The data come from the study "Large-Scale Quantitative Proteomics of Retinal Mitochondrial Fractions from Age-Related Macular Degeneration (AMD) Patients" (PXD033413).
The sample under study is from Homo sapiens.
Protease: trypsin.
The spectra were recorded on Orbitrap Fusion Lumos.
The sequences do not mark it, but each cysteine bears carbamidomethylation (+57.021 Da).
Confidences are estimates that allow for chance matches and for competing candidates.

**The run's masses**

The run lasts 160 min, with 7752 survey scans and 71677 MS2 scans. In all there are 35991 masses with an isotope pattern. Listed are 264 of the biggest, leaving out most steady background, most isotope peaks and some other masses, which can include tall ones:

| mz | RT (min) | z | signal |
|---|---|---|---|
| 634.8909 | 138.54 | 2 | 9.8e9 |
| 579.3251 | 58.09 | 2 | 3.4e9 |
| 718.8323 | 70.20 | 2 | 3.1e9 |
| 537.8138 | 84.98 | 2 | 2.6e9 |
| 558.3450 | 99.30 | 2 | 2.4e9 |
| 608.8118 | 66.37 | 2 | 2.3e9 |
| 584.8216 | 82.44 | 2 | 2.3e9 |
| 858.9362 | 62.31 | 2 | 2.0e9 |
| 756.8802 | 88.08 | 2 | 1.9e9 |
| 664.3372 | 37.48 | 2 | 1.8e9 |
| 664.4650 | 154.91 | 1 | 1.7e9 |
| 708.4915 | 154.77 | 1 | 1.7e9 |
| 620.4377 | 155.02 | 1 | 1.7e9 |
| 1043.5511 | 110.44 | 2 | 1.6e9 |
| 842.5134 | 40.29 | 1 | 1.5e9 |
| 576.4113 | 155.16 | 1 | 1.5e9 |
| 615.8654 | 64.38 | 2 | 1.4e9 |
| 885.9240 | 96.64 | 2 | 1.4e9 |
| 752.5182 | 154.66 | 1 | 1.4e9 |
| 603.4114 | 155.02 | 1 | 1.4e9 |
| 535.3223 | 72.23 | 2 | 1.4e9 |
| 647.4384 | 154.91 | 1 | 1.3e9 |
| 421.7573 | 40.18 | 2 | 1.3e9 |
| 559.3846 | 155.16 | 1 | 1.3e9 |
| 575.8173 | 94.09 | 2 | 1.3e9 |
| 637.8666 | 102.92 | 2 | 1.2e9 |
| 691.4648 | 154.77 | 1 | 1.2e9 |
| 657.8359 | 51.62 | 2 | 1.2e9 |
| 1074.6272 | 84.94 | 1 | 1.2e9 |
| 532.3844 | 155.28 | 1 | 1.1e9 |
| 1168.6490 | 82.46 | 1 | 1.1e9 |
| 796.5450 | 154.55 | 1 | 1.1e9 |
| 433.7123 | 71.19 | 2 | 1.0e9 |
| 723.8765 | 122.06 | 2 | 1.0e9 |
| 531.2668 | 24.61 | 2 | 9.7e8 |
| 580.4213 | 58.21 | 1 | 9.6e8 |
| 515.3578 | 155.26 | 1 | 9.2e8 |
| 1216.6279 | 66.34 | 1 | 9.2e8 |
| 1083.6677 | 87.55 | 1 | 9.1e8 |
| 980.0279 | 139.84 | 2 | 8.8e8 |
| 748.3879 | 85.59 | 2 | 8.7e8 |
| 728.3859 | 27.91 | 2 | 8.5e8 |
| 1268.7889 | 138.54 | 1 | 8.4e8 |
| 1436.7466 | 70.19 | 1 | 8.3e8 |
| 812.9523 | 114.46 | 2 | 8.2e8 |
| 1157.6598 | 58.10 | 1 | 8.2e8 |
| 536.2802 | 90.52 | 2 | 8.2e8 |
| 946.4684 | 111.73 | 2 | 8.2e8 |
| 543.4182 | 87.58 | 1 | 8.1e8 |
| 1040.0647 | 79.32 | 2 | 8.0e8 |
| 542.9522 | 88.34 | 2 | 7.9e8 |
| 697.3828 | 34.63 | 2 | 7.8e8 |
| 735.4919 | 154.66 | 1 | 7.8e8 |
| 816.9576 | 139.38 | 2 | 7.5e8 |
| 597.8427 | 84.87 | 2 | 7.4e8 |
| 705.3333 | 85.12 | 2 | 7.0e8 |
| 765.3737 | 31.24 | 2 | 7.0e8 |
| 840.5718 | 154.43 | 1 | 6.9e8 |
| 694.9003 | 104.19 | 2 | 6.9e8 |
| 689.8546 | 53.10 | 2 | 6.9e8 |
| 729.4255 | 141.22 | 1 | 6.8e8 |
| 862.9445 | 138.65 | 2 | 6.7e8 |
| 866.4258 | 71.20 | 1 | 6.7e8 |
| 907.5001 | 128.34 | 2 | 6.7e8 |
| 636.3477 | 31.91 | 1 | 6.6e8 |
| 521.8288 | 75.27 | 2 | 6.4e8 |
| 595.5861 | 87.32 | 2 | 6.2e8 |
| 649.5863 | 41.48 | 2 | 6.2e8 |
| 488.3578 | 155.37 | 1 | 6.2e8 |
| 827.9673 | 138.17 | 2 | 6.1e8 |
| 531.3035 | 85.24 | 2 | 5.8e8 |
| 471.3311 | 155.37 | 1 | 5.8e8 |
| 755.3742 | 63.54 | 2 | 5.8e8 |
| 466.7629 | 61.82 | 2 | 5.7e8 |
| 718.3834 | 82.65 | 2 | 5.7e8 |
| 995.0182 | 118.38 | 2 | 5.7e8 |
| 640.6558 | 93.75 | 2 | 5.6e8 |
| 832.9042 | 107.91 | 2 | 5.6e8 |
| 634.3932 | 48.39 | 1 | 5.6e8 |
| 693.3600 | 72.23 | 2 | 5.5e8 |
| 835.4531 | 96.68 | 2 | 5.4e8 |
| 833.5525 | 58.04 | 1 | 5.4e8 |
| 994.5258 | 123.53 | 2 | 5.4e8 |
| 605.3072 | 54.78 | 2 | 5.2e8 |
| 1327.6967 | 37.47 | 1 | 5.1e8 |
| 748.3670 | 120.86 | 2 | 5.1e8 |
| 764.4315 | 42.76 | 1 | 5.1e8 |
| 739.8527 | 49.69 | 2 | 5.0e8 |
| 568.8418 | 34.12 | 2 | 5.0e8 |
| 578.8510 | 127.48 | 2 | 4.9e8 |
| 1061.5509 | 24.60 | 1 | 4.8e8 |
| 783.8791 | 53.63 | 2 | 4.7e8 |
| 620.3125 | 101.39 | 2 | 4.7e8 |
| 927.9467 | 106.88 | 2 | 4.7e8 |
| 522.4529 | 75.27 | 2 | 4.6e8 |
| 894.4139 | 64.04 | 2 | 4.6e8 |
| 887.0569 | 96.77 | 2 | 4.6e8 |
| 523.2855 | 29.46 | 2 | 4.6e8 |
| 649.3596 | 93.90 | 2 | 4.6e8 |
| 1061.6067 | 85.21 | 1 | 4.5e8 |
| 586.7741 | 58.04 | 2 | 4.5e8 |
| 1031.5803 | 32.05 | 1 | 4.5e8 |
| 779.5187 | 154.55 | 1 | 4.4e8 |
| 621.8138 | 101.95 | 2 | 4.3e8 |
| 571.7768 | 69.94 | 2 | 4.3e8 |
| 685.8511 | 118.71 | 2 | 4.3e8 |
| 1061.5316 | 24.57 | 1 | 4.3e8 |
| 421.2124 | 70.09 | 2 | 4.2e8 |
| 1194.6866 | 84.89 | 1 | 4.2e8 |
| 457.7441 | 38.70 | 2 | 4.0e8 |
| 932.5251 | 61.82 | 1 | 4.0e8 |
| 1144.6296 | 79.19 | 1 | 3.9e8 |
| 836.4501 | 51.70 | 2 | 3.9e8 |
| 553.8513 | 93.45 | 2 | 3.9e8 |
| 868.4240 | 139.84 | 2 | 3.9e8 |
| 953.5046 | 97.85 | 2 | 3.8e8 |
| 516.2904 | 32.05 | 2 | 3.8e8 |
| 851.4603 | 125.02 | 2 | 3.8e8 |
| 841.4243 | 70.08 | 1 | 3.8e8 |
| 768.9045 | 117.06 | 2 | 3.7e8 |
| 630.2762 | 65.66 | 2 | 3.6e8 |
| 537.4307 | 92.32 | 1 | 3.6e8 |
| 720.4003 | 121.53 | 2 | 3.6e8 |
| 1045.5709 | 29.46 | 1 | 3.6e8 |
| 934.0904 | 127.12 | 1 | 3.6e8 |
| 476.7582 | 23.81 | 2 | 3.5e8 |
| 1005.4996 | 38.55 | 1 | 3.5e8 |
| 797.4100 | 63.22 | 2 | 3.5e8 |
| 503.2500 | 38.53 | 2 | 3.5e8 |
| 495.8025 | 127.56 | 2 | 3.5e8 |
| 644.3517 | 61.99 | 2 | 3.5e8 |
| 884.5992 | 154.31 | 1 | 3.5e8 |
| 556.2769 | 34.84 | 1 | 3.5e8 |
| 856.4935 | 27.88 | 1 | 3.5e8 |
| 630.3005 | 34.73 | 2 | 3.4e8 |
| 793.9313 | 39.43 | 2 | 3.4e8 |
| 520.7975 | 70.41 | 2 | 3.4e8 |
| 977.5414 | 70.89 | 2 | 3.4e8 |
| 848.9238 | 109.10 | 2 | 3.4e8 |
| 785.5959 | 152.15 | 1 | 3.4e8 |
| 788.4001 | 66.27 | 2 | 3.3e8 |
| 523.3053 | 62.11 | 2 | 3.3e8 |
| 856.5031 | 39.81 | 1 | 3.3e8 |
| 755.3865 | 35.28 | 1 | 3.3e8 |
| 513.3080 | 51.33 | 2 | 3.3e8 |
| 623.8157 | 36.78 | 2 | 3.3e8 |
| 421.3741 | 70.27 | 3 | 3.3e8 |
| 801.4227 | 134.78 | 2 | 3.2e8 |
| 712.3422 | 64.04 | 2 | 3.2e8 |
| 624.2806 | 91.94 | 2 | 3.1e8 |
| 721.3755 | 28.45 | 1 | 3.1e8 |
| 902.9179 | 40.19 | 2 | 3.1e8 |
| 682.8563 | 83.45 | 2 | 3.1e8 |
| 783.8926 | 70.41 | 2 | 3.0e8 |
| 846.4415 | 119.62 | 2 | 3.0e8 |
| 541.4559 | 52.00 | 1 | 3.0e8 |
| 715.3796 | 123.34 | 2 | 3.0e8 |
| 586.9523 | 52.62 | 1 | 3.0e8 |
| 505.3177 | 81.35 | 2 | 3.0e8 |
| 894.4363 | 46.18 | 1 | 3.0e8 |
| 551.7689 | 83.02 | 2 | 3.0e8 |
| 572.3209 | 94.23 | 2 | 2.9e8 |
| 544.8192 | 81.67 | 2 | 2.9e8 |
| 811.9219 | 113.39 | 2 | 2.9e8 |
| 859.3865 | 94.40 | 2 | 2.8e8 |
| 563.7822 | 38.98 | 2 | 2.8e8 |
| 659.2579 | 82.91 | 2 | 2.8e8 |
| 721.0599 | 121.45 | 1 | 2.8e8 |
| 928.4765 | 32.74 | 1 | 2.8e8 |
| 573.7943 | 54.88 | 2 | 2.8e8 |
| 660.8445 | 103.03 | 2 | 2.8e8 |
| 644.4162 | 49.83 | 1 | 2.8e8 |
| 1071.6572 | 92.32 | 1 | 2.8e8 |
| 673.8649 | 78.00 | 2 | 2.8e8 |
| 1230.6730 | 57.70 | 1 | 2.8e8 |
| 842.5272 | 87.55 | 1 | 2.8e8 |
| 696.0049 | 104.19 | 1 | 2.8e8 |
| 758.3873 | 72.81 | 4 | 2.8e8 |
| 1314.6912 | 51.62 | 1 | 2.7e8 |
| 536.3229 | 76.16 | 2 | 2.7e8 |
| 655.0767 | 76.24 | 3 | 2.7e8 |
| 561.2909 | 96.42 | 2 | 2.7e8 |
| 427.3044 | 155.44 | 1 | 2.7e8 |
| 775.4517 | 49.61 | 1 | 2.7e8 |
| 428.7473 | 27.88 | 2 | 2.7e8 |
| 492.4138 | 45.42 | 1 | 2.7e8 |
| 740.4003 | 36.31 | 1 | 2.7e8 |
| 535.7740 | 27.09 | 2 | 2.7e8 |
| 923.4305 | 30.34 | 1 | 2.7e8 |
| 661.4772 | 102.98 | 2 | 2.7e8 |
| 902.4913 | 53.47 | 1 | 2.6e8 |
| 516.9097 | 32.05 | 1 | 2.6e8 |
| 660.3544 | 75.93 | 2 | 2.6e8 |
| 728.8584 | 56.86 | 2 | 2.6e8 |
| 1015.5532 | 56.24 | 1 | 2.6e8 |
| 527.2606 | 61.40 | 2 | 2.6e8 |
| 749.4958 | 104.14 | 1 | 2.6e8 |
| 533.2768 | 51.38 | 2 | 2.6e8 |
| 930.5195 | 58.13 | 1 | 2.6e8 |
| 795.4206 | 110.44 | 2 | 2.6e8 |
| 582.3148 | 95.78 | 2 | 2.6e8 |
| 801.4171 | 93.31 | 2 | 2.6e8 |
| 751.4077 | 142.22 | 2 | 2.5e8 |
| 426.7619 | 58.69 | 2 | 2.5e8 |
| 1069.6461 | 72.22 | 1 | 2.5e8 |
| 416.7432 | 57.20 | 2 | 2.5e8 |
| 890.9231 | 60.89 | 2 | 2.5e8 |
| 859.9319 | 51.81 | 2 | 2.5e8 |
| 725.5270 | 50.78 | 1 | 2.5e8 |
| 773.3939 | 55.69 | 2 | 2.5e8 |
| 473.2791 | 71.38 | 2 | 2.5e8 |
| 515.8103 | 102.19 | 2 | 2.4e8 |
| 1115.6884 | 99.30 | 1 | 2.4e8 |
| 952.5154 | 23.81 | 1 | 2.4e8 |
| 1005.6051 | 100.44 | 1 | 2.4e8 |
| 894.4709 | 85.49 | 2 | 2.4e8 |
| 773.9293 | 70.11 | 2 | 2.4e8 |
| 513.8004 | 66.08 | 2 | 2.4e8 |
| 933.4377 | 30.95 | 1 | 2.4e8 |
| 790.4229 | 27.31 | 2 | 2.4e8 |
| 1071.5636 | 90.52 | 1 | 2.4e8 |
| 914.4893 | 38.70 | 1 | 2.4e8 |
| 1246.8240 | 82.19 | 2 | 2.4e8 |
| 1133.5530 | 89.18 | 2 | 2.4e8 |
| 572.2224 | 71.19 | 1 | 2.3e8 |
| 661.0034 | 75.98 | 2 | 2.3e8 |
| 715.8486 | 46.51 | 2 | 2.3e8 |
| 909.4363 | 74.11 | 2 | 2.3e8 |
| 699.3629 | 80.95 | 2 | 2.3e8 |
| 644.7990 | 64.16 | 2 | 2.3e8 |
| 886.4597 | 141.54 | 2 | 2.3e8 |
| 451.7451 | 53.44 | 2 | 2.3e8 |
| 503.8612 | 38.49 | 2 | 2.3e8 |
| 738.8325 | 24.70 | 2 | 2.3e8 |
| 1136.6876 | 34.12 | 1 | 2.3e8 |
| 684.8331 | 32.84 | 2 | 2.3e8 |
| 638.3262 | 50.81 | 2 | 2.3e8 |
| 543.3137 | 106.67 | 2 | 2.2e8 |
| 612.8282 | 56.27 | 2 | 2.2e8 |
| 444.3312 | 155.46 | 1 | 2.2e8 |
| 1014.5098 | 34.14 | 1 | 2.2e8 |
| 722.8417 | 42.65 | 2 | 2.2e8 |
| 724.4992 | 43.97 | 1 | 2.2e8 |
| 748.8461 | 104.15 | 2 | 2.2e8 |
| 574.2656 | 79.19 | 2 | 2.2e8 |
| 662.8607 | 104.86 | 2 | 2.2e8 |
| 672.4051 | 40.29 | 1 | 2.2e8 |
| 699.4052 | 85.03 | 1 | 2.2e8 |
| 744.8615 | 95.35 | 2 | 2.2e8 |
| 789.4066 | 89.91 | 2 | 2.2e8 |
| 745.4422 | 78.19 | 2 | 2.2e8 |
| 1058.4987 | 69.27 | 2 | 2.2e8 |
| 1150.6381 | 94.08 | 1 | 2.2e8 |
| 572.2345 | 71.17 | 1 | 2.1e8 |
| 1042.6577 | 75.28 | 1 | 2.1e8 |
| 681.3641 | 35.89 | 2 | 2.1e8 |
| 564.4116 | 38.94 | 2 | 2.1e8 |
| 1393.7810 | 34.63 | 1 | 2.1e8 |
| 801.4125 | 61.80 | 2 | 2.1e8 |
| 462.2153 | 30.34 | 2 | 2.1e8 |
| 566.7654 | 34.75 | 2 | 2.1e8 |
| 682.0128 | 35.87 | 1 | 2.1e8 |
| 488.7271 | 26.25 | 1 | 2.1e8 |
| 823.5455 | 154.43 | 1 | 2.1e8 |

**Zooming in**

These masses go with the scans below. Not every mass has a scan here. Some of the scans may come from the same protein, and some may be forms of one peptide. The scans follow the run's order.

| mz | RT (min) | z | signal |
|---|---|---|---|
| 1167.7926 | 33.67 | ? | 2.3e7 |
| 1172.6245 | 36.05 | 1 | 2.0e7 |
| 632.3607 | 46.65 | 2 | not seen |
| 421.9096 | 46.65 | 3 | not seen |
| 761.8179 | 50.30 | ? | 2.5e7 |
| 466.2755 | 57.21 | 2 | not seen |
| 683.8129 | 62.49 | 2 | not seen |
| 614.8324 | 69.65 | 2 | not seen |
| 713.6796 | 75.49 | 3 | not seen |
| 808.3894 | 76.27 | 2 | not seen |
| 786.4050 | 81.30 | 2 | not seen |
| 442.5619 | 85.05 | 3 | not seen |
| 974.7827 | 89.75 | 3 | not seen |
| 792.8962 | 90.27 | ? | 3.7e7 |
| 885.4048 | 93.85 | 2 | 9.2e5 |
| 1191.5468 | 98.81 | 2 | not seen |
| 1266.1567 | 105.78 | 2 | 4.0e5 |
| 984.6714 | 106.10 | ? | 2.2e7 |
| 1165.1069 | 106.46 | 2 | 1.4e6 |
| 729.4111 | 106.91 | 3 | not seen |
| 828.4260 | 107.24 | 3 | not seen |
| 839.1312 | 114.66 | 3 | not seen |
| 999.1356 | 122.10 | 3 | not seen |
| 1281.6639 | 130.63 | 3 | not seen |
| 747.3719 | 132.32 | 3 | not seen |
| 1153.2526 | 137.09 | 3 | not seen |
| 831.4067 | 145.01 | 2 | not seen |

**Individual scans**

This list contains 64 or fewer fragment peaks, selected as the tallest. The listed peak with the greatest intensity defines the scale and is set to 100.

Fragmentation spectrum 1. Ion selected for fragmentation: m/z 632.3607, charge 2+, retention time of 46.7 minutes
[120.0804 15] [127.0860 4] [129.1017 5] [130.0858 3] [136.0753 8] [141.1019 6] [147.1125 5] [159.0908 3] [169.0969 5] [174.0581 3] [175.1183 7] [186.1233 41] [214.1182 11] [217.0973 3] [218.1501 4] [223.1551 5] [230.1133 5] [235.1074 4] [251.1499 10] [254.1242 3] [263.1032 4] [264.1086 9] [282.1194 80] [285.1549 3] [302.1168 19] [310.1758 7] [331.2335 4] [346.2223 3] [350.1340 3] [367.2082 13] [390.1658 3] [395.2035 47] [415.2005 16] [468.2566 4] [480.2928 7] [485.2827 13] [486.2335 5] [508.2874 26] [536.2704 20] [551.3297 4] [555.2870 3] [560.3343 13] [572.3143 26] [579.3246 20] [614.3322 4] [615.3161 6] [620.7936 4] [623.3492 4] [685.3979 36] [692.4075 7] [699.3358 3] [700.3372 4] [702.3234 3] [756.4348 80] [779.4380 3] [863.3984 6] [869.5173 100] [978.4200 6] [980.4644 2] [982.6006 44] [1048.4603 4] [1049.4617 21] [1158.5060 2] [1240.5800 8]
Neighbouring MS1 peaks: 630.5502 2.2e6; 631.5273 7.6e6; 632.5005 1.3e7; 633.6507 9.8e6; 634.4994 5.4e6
Candidates, best first:
- SGHLLAISPGGVR	0.99
From: DGAT1/2-independent enzyme synthesizing storage lipids (TMEM68, Q96MH6)
Labelled peaks: 175.1183 is y1, 223.1551 is internal-HL-CO, 251.1499 is internal-HL, 254.1242 is a3, 264.1086 is b3-H2O, 282.1194 is b3, 367.2082 is a4, 395.2035 is b4, 468.2566 is y5-NH3, 480.2928 is a5, 485.2827 is y5, 508.2874 is b5, 551.3297 is y11-H2O++, 555.2870 is y6-NH3, 560.3343 is y11++, 572.3143 is y6, 579.3246 is b6, 623.3492 is prec-H2O++, 685.3979 is y7, 692.4075 is b7, 756.4348 is y8, 779.4380 is b8, 869.5173 is y9, 982.6006 is y10
Looks chimeric with: NVADYYPEYK [z=2] - 147.1125 is y1, 214.1182 is b2, 285.1549 is b3, 310.1758 is y2, 536.2704 is y4, 699.3358 is y5, 1048.4603 is y8

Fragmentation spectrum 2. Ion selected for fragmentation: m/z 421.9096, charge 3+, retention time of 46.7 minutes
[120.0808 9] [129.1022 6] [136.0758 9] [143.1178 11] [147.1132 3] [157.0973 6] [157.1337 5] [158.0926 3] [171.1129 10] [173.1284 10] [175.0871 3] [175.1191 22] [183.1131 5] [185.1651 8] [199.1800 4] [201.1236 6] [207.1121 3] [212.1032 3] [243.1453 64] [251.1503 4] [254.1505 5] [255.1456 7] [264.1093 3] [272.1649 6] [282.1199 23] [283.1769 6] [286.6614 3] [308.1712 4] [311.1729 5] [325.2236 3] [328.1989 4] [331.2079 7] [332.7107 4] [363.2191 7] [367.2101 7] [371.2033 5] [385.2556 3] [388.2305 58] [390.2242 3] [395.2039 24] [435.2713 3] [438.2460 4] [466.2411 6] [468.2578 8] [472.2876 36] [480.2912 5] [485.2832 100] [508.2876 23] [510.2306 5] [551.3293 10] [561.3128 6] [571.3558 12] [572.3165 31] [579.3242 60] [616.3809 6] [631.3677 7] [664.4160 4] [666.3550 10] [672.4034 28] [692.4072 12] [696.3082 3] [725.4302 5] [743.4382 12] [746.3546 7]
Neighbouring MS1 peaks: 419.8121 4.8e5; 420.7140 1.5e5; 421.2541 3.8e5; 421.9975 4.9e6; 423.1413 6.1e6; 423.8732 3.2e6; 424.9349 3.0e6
The same neutral mass as scan 1, at another charge and at about the same time. Recurring here: that scan's b3, b4, b5, b6, b7, y1, y5 and y6.
Candidates, best first:
- SGHLLAISPGGVR	0.99
From: DGAT1/2-independent enzyme synthesizing storage lipids (TMEM68, Q96MH6)
Labelled peaks: 129.1022 is internal-GV-CO, 157.0973 is internal-GV, 158.0926 is y1-NH3, 173.1284 is internal-IS-CO, 175.1191 is y1, 183.1131 is internal-IS-H2O, 201.1236 is internal-IS, 212.1032 is internal-PGG, 243.1453 is y5++, 251.1503 is internal-HL, 264.1093 is b3-H2O, 282.1199 is b3, 286.6614 is y6++, 308.1712 is internal-GHL, 311.1729 is internal-PGGV, 331.2079 is y3, 367.2101 is a4, 371.2033 is y4-NH3, 388.2305 is y4, 390.2242 is b8++, 395.2039 is b4, 435.2713 is internal-HLLA, 468.2578 is y5-NH3, 480.2912 is a5, 485.2832 is y5, 508.2876 is b5, 551.3293 is y11-H2O++, 561.3128 is b6-H2O, 572.3165 is y6, 579.3242 is b6, 664.4160 is a7, 692.4072 is b7
Looks chimeric with: VATVSLPR [z=2] - 171.1129 is b2, 385.2556 is y3, 472.2876 is y4, 571.3558 is y5, 672.4034 is y6, 743.4382 is y7

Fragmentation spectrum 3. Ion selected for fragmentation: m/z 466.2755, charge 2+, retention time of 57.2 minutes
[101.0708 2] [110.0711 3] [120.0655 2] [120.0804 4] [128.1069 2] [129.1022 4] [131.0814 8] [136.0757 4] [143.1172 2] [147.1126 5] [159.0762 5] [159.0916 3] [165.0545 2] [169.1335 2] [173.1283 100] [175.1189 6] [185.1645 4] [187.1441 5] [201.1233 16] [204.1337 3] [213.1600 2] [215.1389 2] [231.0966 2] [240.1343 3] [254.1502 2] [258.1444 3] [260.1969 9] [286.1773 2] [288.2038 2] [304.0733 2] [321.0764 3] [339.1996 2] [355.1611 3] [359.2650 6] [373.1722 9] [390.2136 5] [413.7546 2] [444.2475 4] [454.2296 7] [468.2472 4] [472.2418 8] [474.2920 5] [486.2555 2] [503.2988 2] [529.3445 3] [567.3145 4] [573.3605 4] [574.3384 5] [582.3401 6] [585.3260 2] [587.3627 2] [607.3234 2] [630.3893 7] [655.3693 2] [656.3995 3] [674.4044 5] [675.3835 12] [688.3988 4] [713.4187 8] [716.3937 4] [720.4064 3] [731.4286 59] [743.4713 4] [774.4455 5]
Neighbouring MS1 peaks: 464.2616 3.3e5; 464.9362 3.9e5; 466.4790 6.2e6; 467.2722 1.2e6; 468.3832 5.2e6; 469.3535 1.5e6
Candidates, best first:
- SLGTVDVLK	0.99
From: Cytochrome P450 20A1 (CYP20A1, Q6UW02)
Labelled peaks: 129.1022 is y1-H2O, 131.0814 is internal-GT-CO, 147.1126 is y1, 159.0762 is internal-GT, 173.1283 is a2, 185.1645 is internal-VL-CO, 201.1233 is b2, 213.1600 is internal-VL, 240.1343 is b3-H2O, 258.1444 is b3, 260.1969 is y2, 359.2650 is y3, 373.1722 is internal-GTVD, 413.7546 is y8-H2O++, 474.2920 is y4, 573.3605 is y5, 656.3995 is y6-H2O, 674.4044 is y6, 713.4187 is y7-H2O, 731.4286 is y7

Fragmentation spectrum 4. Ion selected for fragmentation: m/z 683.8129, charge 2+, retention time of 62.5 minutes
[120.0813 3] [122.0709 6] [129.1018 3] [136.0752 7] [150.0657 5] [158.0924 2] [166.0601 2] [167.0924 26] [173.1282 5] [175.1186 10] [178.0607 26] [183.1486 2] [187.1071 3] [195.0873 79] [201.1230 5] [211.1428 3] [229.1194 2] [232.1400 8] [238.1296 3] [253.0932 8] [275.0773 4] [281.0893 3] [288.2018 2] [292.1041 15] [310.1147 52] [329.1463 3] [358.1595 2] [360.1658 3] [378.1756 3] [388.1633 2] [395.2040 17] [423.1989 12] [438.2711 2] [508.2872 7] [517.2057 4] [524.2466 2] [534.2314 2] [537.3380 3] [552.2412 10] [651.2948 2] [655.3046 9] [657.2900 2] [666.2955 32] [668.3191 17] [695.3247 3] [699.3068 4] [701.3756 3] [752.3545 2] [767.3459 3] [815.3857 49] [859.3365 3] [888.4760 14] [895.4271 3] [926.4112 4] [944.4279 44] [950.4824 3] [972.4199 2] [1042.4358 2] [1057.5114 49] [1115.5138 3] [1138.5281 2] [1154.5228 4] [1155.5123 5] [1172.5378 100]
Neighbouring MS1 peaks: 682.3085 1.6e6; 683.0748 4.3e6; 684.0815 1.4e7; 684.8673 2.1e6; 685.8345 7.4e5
Candidates, best first:
- GHDLEFCLYGR	0.99
From: Sortilin (SORT1, Q99523)
Labelled peaks: 120.0813 is F immonium, 136.0752 is Y immonium, 158.0924 is y1-NH3, 167.0924 is a2, 175.1186 is y1, 195.0873 is b2, 201.1230 is internal-DL-CO, 229.1194 is internal-DL, 232.1400 is y2, 253.0932 is internal-HD, 292.1041 is b3-H2O, 310.1147 is b3, 358.1595 is internal-DLE, 378.1756 is y3-NH3, 395.2040 is y3, 423.1989 is b4, 508.2872 is y4, 524.2466 is a5, 534.2314 is b5-H2O, 552.2412 is b5, 651.2948 is y5-NH3, 655.3046 is y10++, 668.3191 is y5, 699.3068 is b6, 815.3857 is y6, 859.3365 is b7, 926.4112 is y7-H2O, 944.4279 is y7, 972.4199 is b8, 1057.5114 is y8, 1154.5228 is y9-H2O, 1155.5123 is y9-NH3, 1172.5378 is y9

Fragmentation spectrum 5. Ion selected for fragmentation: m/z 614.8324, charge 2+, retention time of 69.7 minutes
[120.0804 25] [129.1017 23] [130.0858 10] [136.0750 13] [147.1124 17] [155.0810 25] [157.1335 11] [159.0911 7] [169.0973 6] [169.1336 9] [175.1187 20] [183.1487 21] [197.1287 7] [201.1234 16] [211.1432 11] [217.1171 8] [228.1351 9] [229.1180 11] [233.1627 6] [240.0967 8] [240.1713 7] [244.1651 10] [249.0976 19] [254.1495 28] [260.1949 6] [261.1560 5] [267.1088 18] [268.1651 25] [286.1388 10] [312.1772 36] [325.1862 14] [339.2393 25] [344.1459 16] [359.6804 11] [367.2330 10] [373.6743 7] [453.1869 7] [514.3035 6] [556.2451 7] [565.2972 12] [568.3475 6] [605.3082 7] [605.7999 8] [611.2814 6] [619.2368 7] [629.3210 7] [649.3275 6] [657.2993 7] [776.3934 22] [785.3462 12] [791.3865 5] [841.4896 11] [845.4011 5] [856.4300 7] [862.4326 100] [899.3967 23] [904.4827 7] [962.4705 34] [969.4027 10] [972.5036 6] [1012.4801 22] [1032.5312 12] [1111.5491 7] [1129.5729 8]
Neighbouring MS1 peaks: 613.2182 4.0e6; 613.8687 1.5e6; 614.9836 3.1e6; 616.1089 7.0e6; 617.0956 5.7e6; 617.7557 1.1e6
Candidates, best first:
- VPGIPSGMETLK	0.99
From: Sulfotransferase 1A2 (SULT1A2, P50226)
Labelled peaks: 129.1017 is y1-H2O, 130.0858 is y1-NH3, 147.1124 is y1, 169.1336 is a2, 197.1287 is b2, 254.1495 is b3, 260.1949 is y2, 268.1651 is internal-PGI, 339.2393 is a4, 367.2330 is b4, 565.2972 is y11++, 845.4011 is y8-NH3, 862.4326 is y8, 1032.5312 is y10

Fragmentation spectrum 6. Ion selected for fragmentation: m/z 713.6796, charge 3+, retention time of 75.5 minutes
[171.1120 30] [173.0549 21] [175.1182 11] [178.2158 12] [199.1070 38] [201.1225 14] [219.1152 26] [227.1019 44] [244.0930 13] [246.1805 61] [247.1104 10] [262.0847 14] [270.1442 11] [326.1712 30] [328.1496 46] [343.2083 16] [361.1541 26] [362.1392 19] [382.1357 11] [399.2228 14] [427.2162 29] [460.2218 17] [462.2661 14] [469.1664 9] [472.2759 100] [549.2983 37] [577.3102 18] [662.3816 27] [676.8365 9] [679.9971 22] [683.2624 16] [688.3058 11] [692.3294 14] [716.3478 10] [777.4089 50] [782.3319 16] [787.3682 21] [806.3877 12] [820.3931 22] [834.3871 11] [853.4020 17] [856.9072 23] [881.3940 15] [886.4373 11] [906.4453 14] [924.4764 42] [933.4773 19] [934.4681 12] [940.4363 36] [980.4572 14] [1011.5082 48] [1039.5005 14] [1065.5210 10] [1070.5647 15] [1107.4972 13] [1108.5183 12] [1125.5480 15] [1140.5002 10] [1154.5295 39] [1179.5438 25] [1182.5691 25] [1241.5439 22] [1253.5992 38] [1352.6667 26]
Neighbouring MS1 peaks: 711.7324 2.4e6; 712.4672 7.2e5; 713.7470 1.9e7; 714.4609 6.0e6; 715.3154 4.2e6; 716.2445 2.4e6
Candidates, best first:
- TPEVTCVVVDVSHEDPEVK	0.99
From: Immunoglobulin gamma-1 heavy chain (P0DOX5) (or a close relative)
Labelled peaks: 171.1120 is a2, 199.1070 is b2, 201.1225 is internal-VT, 227.1019 is internal-PE, 246.1805 is y2, 262.0847 is internal-TC, 326.1712 is internal-PEV, 328.1496 is b3, 361.1541 is internal-VTC, 382.1357 is internal-HED, 399.2228 is a4, 427.2162 is b4, 460.2218 is internal-VTCV, 469.1664 is internal-SHED, 472.2759 is y4, 676.8365 is y12++, 679.9971 is y18+++, 716.3478 is y6, 787.3682 is b7, 806.3877 is y14++, 834.3871 is b15++, 853.4020 is y7, 856.9072 is y15++, 886.4373 is b8, 906.4453 is y16++, 940.4363 is y8, 1039.5005 is y9, 1154.5295 is y10, 1253.5992 is y11, 1352.6667 is y12

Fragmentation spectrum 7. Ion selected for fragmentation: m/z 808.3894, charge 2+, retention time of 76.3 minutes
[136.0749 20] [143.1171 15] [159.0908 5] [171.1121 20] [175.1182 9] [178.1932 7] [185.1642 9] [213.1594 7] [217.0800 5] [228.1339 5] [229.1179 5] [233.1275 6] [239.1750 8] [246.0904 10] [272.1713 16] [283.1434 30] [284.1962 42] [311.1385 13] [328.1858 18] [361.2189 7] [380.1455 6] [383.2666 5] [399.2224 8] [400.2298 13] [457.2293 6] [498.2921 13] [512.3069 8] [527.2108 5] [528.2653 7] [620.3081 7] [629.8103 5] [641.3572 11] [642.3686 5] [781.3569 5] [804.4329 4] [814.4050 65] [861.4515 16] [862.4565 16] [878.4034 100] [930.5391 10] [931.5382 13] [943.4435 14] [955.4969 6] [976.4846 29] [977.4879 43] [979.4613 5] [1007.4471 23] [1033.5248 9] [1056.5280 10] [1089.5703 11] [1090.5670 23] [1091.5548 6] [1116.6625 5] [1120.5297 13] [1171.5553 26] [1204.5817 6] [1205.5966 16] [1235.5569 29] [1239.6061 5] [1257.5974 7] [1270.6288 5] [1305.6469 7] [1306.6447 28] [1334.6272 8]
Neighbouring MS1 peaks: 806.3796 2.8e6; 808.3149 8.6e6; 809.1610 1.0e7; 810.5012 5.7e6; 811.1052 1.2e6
Candidates, best first:
- FYTDLN[Deamidated]GYQIQPR	0.99
From: Alpha-mannosidase 2 (MAN2A1, Q16706)
Labelled peaks: 136.0749 is Y immonium, 175.1182 is y1, 272.1713 is y2, 283.1434 is a2, 311.1385 is b2, 400.2298 is y3, 527.2108 is b4, 804.4329 is y6, 861.4515 is y7, 862.4565 is y7 isotope, 976.4846 is y8, 1089.5703 is y9, 1204.5817 is y10, 1305.6469 is y11

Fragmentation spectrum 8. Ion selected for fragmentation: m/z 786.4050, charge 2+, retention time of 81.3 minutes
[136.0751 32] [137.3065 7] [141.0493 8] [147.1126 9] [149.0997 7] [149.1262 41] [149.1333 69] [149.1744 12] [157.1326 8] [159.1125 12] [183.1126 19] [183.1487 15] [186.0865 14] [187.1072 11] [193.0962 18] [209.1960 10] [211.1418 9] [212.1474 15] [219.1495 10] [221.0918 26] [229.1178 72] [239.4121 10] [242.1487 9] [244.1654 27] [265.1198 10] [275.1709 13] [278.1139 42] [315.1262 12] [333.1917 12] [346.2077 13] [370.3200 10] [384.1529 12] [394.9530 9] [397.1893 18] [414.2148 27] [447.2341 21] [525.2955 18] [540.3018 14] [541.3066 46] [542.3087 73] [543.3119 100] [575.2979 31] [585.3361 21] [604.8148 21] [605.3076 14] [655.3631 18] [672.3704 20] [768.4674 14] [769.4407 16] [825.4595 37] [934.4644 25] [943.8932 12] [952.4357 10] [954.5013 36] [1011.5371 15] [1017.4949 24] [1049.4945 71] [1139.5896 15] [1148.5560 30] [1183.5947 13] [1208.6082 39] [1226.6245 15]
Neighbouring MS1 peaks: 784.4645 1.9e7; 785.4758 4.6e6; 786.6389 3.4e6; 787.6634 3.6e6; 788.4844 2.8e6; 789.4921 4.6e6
Candidates, best first:
- LYHIQGIEGQSVEV	0.99
From: Alpha-mannosidase 2 (MAN2A1, Q16706)
Labelled peaks: 136.0751 is Y immonium, 229.1178 is y2-H2O, 414.2148 is b3, 604.8148 is b11-H2O++, 605.3076 is b11-NH3++, 655.3631 is b5, 825.4595 is b7, 954.5013 is b8, 1011.5371 is b9, 1139.5896 is b10, 1208.6082 is b11-H2O, 1226.6245 is b11

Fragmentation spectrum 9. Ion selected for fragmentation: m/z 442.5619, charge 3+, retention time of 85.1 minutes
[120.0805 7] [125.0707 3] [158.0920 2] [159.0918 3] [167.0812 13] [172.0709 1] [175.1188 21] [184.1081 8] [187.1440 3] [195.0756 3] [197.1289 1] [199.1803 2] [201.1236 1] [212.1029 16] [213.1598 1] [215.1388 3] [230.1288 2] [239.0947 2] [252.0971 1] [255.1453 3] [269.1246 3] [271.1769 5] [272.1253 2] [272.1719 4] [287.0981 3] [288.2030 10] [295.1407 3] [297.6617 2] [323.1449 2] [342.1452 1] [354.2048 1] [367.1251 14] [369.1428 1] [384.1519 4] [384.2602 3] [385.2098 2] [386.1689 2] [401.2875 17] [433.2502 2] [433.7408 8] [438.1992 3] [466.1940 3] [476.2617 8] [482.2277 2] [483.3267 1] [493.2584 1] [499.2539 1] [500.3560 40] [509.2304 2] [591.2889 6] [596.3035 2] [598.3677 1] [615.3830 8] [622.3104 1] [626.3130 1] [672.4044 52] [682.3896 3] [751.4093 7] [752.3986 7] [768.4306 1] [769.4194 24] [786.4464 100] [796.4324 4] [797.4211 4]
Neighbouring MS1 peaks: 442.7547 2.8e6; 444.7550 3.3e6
Candidates, best first:
- GQHWLLDGFPR	0.90
From: Adenylate kinase 4, mitochondrial (AK4, P27144)
Labelled peaks: 120.0805 is F immonium, 158.0920 is a2, 159.0918 is W immonium, 175.1188 is y1, 255.1453 is y2-NH3, 272.1719 is y2, 323.1449 is b3, 476.2617 is y4, 509.2304 is b4, 591.2889 is y5, 622.3104 is b5, 626.3130 is y10-NH3++

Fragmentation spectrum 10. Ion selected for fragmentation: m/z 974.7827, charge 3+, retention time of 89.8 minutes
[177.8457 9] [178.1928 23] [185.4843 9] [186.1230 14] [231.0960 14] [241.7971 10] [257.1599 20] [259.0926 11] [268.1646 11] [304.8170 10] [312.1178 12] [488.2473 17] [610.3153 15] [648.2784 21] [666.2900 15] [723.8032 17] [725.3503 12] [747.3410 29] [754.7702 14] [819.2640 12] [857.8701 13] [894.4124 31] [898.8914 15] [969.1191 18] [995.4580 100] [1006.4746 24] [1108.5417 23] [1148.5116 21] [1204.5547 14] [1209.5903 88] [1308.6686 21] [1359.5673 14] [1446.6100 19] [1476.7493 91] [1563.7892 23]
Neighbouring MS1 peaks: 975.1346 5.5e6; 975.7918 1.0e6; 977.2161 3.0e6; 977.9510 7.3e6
Candidates, best first:
- EEAGKLDFCDGHSPAVTITFVCPSER	0.90
From: Cation-independent mannose-6-phosphate receptor (IGF2R, P11717)
Labelled peaks: 186.1230 is internal-GK, 231.0960 is a2, 257.1599 is internal-AGK, 259.0926 is b2, 268.1646 is internal-PAV, 312.1178 is b3-H2O, 488.2473 is y4, 610.3153 is b6-H2O, 648.2784 is y5, 723.8032 is b13++, 725.3503 is b7-H2O, 747.3410 is y6, 894.4124 is y7, 898.8914 is b17-H2O++, 969.1191 is prec-NH3+++, 995.4580 is y8, 1108.5417 is y9, 1204.5547 is y21++, 1209.5903 is y10, 1308.6686 is y11, 1359.5673 is b12, 1446.6100 is b13, 1476.7493 is y13, 1563.7892 is y14

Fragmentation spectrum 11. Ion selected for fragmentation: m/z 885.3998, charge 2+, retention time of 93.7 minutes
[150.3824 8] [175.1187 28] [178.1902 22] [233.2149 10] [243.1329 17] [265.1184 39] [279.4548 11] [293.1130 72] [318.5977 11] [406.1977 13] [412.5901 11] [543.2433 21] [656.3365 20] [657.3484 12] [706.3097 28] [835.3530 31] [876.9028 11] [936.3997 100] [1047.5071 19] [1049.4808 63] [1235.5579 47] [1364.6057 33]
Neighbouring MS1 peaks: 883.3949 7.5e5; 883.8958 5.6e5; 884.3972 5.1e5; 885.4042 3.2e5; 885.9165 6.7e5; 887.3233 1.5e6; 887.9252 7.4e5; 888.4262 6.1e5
Candidates, best first:
- YEIEWITEYACHR	0.99
From: Cation-independent mannose-6-phosphate receptor (IGF2R, P11717)
Labelled peaks: 175.1187 is y1, 243.1329 is internal-EI, 265.1184 is a2, 293.1130 is b2, 406.1977 is b3, 543.2433 is y4, 706.3097 is y5, 835.3530 is y6, 936.3997 is y7, 1049.4808 is y8, 1235.5579 is y9, 1364.6057 is y10

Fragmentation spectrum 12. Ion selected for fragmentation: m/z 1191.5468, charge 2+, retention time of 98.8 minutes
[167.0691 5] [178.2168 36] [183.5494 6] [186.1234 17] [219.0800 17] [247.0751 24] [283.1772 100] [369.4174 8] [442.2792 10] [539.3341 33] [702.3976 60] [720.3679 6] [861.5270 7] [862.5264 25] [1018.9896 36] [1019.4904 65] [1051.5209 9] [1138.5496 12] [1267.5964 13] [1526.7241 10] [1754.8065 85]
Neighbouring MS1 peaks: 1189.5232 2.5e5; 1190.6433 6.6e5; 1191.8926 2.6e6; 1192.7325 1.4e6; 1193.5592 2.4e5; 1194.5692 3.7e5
Candidates, best first:
- DMVPGKPMCVESFSDYPPLGR	0.99
From: Elongation factor 1-alpha 1 (EEF1A1, P68104) (or a close relative)
Labelled peaks: 186.1234 is internal-GK, 219.0800 is a2, 247.0751 is b2, 283.1772 is internal-PGK, 442.2792 is y4, 539.3341 is y5, 702.3976 is y6, 1018.9896 is y18++, 1019.4904 is y18++ isotope, 1051.5209 is y9, 1138.5496 is y10, 1267.5964 is y11, 1526.7241 is y13, 1754.8065 is y15

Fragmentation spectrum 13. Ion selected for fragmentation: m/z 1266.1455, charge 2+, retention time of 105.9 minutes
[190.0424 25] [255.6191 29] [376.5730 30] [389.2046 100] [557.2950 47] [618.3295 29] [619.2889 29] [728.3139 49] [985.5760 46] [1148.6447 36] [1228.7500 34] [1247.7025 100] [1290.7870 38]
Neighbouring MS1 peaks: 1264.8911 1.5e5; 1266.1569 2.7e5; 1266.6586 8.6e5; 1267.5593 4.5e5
Candidates, best first:
- KGSITSVQAIYVPADDLTDPAPATT	0.60
From: ATP synthase F(1) complex subunit beta, mitochondrial (ATP5F1B, P06576), if the peptide is right
Labelled peaks: 389.2046 is y4, 557.2950 is y6, 985.5760 is b10, 1148.6447 is b11, 1247.7025 is b12

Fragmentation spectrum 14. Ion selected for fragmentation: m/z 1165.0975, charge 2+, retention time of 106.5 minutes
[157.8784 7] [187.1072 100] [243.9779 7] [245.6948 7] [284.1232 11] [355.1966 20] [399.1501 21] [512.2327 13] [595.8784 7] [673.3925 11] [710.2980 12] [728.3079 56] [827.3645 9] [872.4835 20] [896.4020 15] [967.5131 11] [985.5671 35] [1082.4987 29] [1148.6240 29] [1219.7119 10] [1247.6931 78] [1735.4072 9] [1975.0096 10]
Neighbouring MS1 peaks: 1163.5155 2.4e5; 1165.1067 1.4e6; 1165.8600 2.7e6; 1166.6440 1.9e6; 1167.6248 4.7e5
Candidates, best first:
- KGSITSVQAIYVPADDLTDPAPA	0.90
From: ATP synthase F(1) complex subunit beta, mitochondrial (ATP5F1B, P06576)
Labelled peaks: 187.1072 is y2, 284.1232 is internal-PAD, 355.1966 is y4, 399.1501 is internal-PADD, 512.2327 is internal-PADDL, 673.3925 is b7, 872.4835 is b9, 896.4020 is y9-H2O, 985.5671 is b10, 1082.4987 is y11, 1148.6240 is b11, 1247.6931 is b12, 1975.0096 is b19

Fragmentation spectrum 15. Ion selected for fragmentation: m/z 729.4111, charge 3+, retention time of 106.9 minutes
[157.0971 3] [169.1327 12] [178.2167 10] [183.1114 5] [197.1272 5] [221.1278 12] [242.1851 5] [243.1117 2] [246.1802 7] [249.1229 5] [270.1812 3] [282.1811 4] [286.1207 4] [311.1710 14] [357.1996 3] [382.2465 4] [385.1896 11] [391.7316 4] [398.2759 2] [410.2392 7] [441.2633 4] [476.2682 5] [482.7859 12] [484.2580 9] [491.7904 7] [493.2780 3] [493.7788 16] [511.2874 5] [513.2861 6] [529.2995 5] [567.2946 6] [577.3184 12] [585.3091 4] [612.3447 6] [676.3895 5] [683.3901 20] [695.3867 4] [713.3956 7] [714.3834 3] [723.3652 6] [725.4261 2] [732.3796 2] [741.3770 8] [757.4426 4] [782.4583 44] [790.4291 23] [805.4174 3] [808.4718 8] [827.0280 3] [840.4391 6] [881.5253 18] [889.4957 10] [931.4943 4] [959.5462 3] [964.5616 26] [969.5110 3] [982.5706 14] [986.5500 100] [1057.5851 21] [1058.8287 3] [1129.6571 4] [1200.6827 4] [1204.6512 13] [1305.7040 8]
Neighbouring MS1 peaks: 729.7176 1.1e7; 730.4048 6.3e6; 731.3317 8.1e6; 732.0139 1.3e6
Candidates, best first:
- GVLKPGMVVTFAPVNVTTEVK	0.99
From: Elongation factor 1-alpha 1 (EEF1A1, P68104) (or a close relative)
Labelled peaks: 157.0971 is b2, 169.1327 is internal-PV-CO, 197.1272 is internal-PV, 221.1278 is internal-TF-CO, 242.1851 is a3, 246.1802 is y2, 249.1229 is internal-TF, 270.1812 is b3, 286.1207 is internal-PGM, 311.1710 is internal-PVN, 385.1896 is internal-PGMV, 391.7316 is b8++, 398.2759 is b4, 410.2392 is internal-PVNV, 441.2633 is b9++, 476.2682 is y4, 482.7859 is b10-H2O++, 484.2580 is internal-PGMVV, 491.7904 is b10++, 493.7788 is y9++, 511.2874 is internal-PVNVT, 529.2995 is y10++, 577.3184 is y5, 585.3091 is internal-PGMVVT, 676.3895 is y6, 683.3901 is b7, 782.4583 is b8, 790.4291 is y7, 881.5253 is b9, 889.4957 is y8, 964.5616 is b10-H2O, 982.5706 is b10, 986.5500 is y9, 1057.5851 is y10, 1200.6827 is b12, 1204.6512 is y11, 1305.7040 is y12

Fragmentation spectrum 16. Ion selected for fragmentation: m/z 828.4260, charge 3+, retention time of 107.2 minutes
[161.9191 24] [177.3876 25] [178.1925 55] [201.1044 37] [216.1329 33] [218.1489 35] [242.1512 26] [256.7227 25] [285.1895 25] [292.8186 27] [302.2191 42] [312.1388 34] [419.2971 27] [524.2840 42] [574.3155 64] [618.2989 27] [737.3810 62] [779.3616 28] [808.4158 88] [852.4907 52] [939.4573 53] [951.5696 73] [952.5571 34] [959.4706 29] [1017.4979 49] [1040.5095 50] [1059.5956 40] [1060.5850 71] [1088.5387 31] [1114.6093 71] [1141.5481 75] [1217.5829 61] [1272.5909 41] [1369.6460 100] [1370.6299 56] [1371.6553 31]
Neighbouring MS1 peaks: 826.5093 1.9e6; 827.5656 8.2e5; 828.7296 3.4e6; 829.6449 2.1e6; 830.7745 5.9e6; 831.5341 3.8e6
Candidates, best first:
- SKLPLQANVYPMTTMAYIQDAK	0.99
From: Alpha-mannosidase 2 (MAN2A1, Q16706)
Labelled peaks: 216.1329 is b2, 218.1489 is y2, 242.1512 is internal-LQ, 524.2840 is internal-PLQAN, 574.3155 is y5, 737.3810 is y6, 808.4158 is y7, 852.4907 is b8, 939.4573 is y8, 951.5696 is b9, 1040.5095 is y9, 1114.6093 is b10, 1141.5481 is y10, 1272.5909 is y11, 1369.6460 is y12

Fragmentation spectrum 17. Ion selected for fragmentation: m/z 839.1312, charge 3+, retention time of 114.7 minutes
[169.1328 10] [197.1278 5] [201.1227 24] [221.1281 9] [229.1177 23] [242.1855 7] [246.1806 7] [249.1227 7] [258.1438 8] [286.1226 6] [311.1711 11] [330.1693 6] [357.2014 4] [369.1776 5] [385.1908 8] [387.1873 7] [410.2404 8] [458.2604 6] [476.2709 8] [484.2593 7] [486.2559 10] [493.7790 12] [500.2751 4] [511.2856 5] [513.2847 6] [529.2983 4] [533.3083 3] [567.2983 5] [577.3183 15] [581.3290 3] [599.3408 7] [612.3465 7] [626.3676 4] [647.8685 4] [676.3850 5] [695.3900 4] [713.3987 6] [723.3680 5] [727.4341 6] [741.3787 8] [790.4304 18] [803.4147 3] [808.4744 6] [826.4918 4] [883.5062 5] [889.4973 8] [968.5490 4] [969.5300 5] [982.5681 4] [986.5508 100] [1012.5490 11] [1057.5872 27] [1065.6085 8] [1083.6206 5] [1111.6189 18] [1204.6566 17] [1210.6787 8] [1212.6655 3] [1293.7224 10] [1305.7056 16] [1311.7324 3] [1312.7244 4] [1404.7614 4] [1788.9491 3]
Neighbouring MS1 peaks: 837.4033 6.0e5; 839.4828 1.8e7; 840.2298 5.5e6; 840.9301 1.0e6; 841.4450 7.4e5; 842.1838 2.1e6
Relative to scan 15, the neutral mass is about 329.16 Da heavier. Shared peaks include scan 15's y7, y8, y9, y9++, y10, y10++, y11 and y12. Shifted by that mass: scan 15's b2 to 486.2559 (b5 here), b3 to 599.3408 (b6 here), b4 to 727.4341 (b7 here), b7 to 1012.5490 (b10 here), b8 to 1111.6189 (b11 here).
Candidates, best first:
- VETGVLKPGMVVTFAPVNVTTEVK	0.99
From: Elongation factor 1-alpha 1 (EEF1A1, P68104) (or a close relative)
Labelled peaks: 169.1328 is internal-PV-CO, 197.1278 is internal-PV, 201.1227 is a2, 221.1281 is internal-TF-CO, 229.1177 is b2, 242.1855 is internal-LK, 246.1806 is y2, 249.1227 is internal-TF, 258.1438 is internal-TGV, 286.1226 is internal-PGM, 311.1711 is internal-PVN, 330.1693 is b3, 369.1776 is b4-H2O, 385.1908 is internal-PGMV, 387.1873 is b4, 410.2404 is internal-PVNV, 458.2604 is y4-H2O, 476.2709 is y4, 484.2593 is internal-PGMVV, 486.2559 is b5, 493.7790 is y9++, 511.2856 is internal-PVNVT, 529.2983 is y10++, 577.3183 is y5, 581.3290 is b6-H2O, 599.3408 is b6, 676.3850 is y6, 727.4341 is b7, 790.4304 is y7, 889.4973 is y8, 968.5490 is y9-H2O, 969.5300 is y9-NH3, 986.5508 is y9, 1012.5490 is b10, 1057.5872 is y10, 1083.6206 is a11, 1111.6189 is b11, 1204.6566 is y11, 1210.6787 is b12, 1293.7224 is b13-H2O, 1305.7056 is y12, 1311.7324 is b13, 1312.7244 is b13 isotope, 1404.7614 is y13, 1788.9491 is y17

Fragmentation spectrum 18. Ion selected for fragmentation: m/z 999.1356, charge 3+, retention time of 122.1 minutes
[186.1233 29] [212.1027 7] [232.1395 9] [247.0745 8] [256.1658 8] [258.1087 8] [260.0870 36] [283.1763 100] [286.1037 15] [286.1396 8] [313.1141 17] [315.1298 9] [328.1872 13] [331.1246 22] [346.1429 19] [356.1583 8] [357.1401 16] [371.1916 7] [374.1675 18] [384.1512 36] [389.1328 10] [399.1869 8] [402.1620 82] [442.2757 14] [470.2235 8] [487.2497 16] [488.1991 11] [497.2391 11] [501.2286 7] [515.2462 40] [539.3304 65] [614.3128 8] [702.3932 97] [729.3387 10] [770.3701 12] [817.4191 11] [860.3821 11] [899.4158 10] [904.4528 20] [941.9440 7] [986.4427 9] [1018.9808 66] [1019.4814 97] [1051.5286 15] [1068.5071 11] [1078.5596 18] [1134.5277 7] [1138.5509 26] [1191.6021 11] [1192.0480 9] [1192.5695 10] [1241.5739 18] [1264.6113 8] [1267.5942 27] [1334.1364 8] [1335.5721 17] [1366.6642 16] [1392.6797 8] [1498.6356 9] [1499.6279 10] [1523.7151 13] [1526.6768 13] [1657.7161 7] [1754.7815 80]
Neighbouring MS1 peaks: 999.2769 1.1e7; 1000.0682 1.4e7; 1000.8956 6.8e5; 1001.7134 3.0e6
Relative to scan 12, the neutral mass is about 613.31 Da heavier. Recurring here: scan 12's y4, y5, y6, y9, y10, y11, y15 and y18++. Shifted by that mass: that scan's b2 to 860.3821 (b9 here).
Candidates, best first:
- SGDAAIVDMVPGKPMCVESFSDYPPLGR	0.99
From: Elongation factor 1-alpha 1 (EEF1A1, P68104) (or a close relative)
Labelled peaks: 186.1233 is internal-GK, 232.1395 is y2, 247.0745 is internal-DM, 256.1658 is internal-AAI, 258.1087 is internal-DAA, 260.0870 is b3, 283.1763 is internal-PGK, 313.1141 is b4-H2O, 315.1298 is internal-GDAA, 328.1872 is internal-IVD, 331.1246 is b4, 346.1429 is internal-VDM, 371.1916 is internal-DAAI, 374.1675 is a5, 384.1512 is b5-H2O, 389.1328 is internal-PMC, 402.1620 is b5, 442.2757 is y4, 487.2497 is a6, 488.1991 is internal-PMCV, 497.2391 is b6-H2O, 515.2462 is b6, 539.3304 is y5, 614.3128 is b7, 702.3932 is y6, 729.3387 is b8, 817.4191 is y7, 860.3821 is b9, 904.4528 is y8, 941.9440 is y16++, 1018.9808 is y18++, 1019.4814 is y18++ isotope, 1051.5286 is y9, 1068.5071 is y19++, 1138.5509 is y10, 1267.5942 is y11, 1366.6642 is y12, 1526.6768 is y13, 1657.7161 is y14, 1754.7815 is y15

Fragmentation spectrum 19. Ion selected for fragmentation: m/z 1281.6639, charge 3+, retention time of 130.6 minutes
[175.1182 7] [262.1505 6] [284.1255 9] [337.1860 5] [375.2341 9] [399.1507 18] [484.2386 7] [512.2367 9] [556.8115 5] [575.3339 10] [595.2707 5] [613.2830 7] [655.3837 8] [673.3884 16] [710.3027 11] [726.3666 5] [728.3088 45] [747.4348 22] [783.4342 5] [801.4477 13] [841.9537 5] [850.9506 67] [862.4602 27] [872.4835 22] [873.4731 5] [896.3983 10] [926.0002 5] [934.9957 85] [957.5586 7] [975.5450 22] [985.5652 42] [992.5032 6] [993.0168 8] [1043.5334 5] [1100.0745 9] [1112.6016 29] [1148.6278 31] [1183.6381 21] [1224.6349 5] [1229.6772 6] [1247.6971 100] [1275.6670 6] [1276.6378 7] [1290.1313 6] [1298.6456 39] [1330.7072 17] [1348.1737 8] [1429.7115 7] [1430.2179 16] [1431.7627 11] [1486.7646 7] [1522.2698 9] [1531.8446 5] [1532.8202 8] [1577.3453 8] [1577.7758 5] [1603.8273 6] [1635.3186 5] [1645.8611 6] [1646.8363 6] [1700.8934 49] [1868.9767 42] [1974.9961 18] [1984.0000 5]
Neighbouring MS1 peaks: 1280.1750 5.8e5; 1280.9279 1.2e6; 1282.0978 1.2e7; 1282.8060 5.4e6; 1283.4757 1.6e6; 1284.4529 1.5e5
Relative to scan 14, this peptide measures about 1513.79 Da heavier. Shared peaks include that scan's b7, b9, b10, b11, b12 and b19. Moved by the same mass: scan 14's y2 to 1700.8934 (y16 here), y4 to 1868.9767 (y18 here).
Candidates, best first:
- KGSITSVQAIYVPADDLTDPAPATTFAHLDATTVLSR	0.99
From: ATP synthase F(1) complex subunit beta, mitochondrial (ATP5F1B, P06576)
Labelled peaks: 175.1182 is y1, 262.1505 is y2, 284.1255 is internal-PAD, 337.1860 is internal-PAPA, 375.2341 is y3, 399.1507 is internal-PADD, 512.2367 is internal-PADDL, 556.8115 is y10++, 613.2830 is internal-PADDLT, 655.3837 is b7-H2O, 673.3884 is b7, 747.4348 is y7, 783.4342 is b8-H2O, 801.4477 is b8, 841.9537 is y16-H2O++, 850.9506 is y16++, 862.4602 is y8, 872.4835 is b9, 926.0002 is y18-H2O++, 934.9957 is y18++, 975.5450 is y9, 985.5652 is b10, 992.5032 is y19++, 1112.6016 is y10, 1148.6278 is b11, 1183.6381 is y11, 1229.6772 is b12-H2O, 1247.6971 is b12, 1275.6670 is prec-H2O+++, 1290.1313 is y25-NH3++, 1298.6456 is y25++, 1330.7072 is y12, 1348.1737 is y26++, 1429.7115 is y27++, 1430.2179 is y27++ isotope, 1431.7627 is y13, 1532.8202 is y14, 1603.8273 is y15, 1635.3186 is y31++, 1700.8934 is y16, 1868.9767 is y18, 1974.9961 is b19, 1984.0000 is y19

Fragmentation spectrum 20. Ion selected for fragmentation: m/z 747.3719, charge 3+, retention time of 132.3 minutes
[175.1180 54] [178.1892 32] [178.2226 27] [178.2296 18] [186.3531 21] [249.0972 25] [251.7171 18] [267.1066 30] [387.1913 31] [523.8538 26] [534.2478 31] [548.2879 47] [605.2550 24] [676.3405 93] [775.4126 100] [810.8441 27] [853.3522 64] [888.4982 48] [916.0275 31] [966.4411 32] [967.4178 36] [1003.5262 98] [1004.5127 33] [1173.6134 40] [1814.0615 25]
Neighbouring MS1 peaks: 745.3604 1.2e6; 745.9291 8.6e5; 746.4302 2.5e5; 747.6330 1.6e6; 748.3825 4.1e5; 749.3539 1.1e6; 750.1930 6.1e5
Candidates, best first:
- EHPVTECITGLDLVQEMIR	0.99
From: Propionyl-CoA carboxylase alpha chain, mitochondrial (PCCA, P05165)
Labelled peaks: 175.1180 is y1, 249.0972 is b2-H2O, 267.1066 is b2, 534.2478 is b9++, 548.2879 is y4, 676.3405 is y5, 775.4126 is y6, 853.3522 is b7, 888.4982 is y7, 966.4411 is b8, 1003.5262 is y8, 1173.6134 is y10

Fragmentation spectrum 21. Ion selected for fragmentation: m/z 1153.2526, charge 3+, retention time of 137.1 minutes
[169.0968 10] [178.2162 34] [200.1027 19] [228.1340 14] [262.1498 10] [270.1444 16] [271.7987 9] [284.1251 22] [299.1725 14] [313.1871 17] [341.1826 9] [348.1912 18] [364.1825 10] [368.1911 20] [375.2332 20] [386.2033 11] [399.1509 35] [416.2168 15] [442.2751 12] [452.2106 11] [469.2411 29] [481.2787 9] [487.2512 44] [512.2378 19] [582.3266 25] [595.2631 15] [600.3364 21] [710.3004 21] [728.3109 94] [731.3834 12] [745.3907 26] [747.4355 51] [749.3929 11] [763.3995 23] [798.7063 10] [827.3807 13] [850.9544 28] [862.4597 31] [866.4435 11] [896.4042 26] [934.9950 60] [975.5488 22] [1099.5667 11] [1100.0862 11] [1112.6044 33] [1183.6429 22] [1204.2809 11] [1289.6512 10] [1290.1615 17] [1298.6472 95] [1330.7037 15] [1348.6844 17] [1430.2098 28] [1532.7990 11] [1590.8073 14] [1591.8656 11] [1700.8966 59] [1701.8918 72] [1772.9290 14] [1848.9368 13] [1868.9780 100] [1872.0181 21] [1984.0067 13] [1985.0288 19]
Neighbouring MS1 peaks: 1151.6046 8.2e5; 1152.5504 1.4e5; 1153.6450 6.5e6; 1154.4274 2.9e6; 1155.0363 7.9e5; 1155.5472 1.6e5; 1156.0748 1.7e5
Relative to scan 19, the neutral mass is about 385.23 Da lighter. The peaks in common include that scan's y11, y12, y14, y16, y16++, y18, y18++ and y19. Moved by the same mass: scan 19's b8 to 416.2168 (b4 here), b9 to 487.2512 (b5 here), b10 to 600.3364 (b6 here), b11 to 763.3995 (b7 here), b12 to 862.4597 (b8 here).
Candidates, best first:
- TSVQAIYVPADDLTDPAPATTFAHLDATTVLSR	0.99
From: ATP synthase F(1) complex subunit beta, mitochondrial (ATP5F1B, P06576)
Labelled peaks: 169.0968 is internal-PA, 200.1027 is internal-QA, 228.1340 is internal-VQ, 262.1498 is y2, 270.1444 is b3-H2O, 284.1251 is internal-PAD, 299.1725 is internal-VQA, 313.1871 is internal-QAI, 341.1826 is internal-APAT, 348.1912 is internal-AIY, 375.2332 is y3, 386.2033 is internal-SVQA, 399.1509 is internal-PADD, 416.2168 is b4, 469.2411 is b5-H2O, 487.2512 is b5, 512.2378 is internal-PADDL, 582.3266 is b6-H2O, 600.3364 is b6, 745.3907 is b7-H2O, 747.4355 is y7, 763.3995 is b7, 850.9544 is y16++, 862.4597 is b8, 934.9950 is y18++, 975.5488 is y9, 1099.5667 is y21++, 1112.6044 is y10, 1183.6429 is y11, 1289.6512 is b25-H2O++, 1290.1615 is b25-H2O++ isotope, 1298.6472 is b25++, 1330.7037 is y12, 1532.7990 is y14, 1700.8966 is y16, 1701.8918 is y16 isotope, 1868.9780 is y18, 1984.0067 is y19

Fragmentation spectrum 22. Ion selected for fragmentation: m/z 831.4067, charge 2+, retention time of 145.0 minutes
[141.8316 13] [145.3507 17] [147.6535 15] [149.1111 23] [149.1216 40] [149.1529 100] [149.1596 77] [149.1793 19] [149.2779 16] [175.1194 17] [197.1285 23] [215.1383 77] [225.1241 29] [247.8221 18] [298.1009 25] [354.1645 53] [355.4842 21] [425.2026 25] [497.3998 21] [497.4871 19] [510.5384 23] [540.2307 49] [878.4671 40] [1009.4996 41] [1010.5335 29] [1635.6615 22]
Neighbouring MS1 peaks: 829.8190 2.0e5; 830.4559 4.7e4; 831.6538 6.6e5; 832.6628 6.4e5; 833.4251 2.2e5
Candidates, best first:
- [Gln->pyro-Glu]-QLEADIMDINEIFK	0.90
From: Syntaxin-7 (STX7, O15400)
Labelled peaks: 197.1285 is a2, 225.1241 is b2, 354.1645 is b3, 425.2026 is b4, 540.2307 is b5, 878.4671 is y7, 1009.4996 is y8

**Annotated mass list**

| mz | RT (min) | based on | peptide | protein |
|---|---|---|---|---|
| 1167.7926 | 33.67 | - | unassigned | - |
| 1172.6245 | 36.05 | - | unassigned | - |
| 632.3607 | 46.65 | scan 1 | SGHLLAISPGGVR | TMEM68 |
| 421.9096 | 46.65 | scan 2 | SGHLLAISPGGVR | TMEM68 |
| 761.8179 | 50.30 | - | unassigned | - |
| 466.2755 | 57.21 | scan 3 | SLGTVDVLK | CYP20A1 |
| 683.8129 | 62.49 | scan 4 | GHDLEFCLYGR | SORT1 |
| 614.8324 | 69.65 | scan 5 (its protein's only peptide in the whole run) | VPGIPSGMETLK | SULT1A2 (rests on one peptide) |
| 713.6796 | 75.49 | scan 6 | TPEVTCVVVDVSHEDPEVK | Immunoglobulin gamma-1 heavy chain (P0DOX5) (or a close relative) |
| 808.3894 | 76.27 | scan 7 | FYTDLN[Deamidated]GYQIQPR | MAN2A1 |
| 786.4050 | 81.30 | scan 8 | LYHIQGIEGQSVEV | MAN2A1 |
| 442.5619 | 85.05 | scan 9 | GQHWLLDGFPR | AK4 |
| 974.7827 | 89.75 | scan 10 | EEAGKLDFCDGHSPAVTITFVCPSER | IGF2R |
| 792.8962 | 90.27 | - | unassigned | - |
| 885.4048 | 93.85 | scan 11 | YEIEWITEYACHR | IGF2R |
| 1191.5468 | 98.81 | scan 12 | DMVPGKPMCVESFSDYPPLGR | EEF1A1 (or a close relative) |
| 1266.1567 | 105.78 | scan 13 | KGSITSVQAIYVPADDLTDPAPATT (uncertain) | ATP5F1B, if the peptide is right |
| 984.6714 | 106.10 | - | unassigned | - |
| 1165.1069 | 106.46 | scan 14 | KGSITSVQAIYVPADDLTDPAPA | ATP5F1B |
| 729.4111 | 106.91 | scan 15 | GVLKPGMVVTFAPVNVTTEVK | EEF1A1 (or a close relative) |
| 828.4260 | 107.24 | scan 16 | SKLPLQANVYPMTTMAYIQDAK | MAN2A1 |
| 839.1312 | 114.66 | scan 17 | VETGVLKPGMVVTFAPVNVTTEVK | EEF1A1 (or a close relative) |
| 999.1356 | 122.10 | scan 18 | SGDAAIVDMVPGKPMCVESFSDYPPLGR | EEF1A1 (or a close relative) |
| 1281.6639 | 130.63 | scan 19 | KGSITSVQAIYVPADDLTDPAPATTFAHLDATTVLSR | ATP5F1B |
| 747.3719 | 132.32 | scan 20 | EHPVTECITGLDLVQEMIR | PCCA |
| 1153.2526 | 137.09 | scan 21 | TSVQAIYVPADDLTDPAPATTFAHLDATTVLSR | ATP5F1B |
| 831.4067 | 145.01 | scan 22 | [Gln->pyro-Glu]-QLEADIMDINEIFK | STX7 |

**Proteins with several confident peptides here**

- Scans 7, 8 and 16: 3 peptides of Alpha-mannosidase 2 (MAN2A1, Q16706). These scans cover residues 851-864, 892-904 and 908-929 of its 1144 residues.
- Scans 10 and 11: 2 peptides of Cation-independent mannose-6-phosphate receptor (IGF2R, P11717). These scans cover residues 267-292 and 308-320 of its 2491 residues.
- Scans 12, 15, 17 and 18: 4 peptides of Elongation factor 1-alpha 1 (EEF1A1, P68104). These scans cover residues 267-290 and 396-423 of its 462 residues. Each could also come from a close relative.
- Scans 14, 19 and 21: 3 peptides of ATP synthase F(1) complex subunit beta, mitochondrial (ATP5F1B, P06576). These scans cover residues 351-387 of its 529 residues. Scan 13 may belong here too.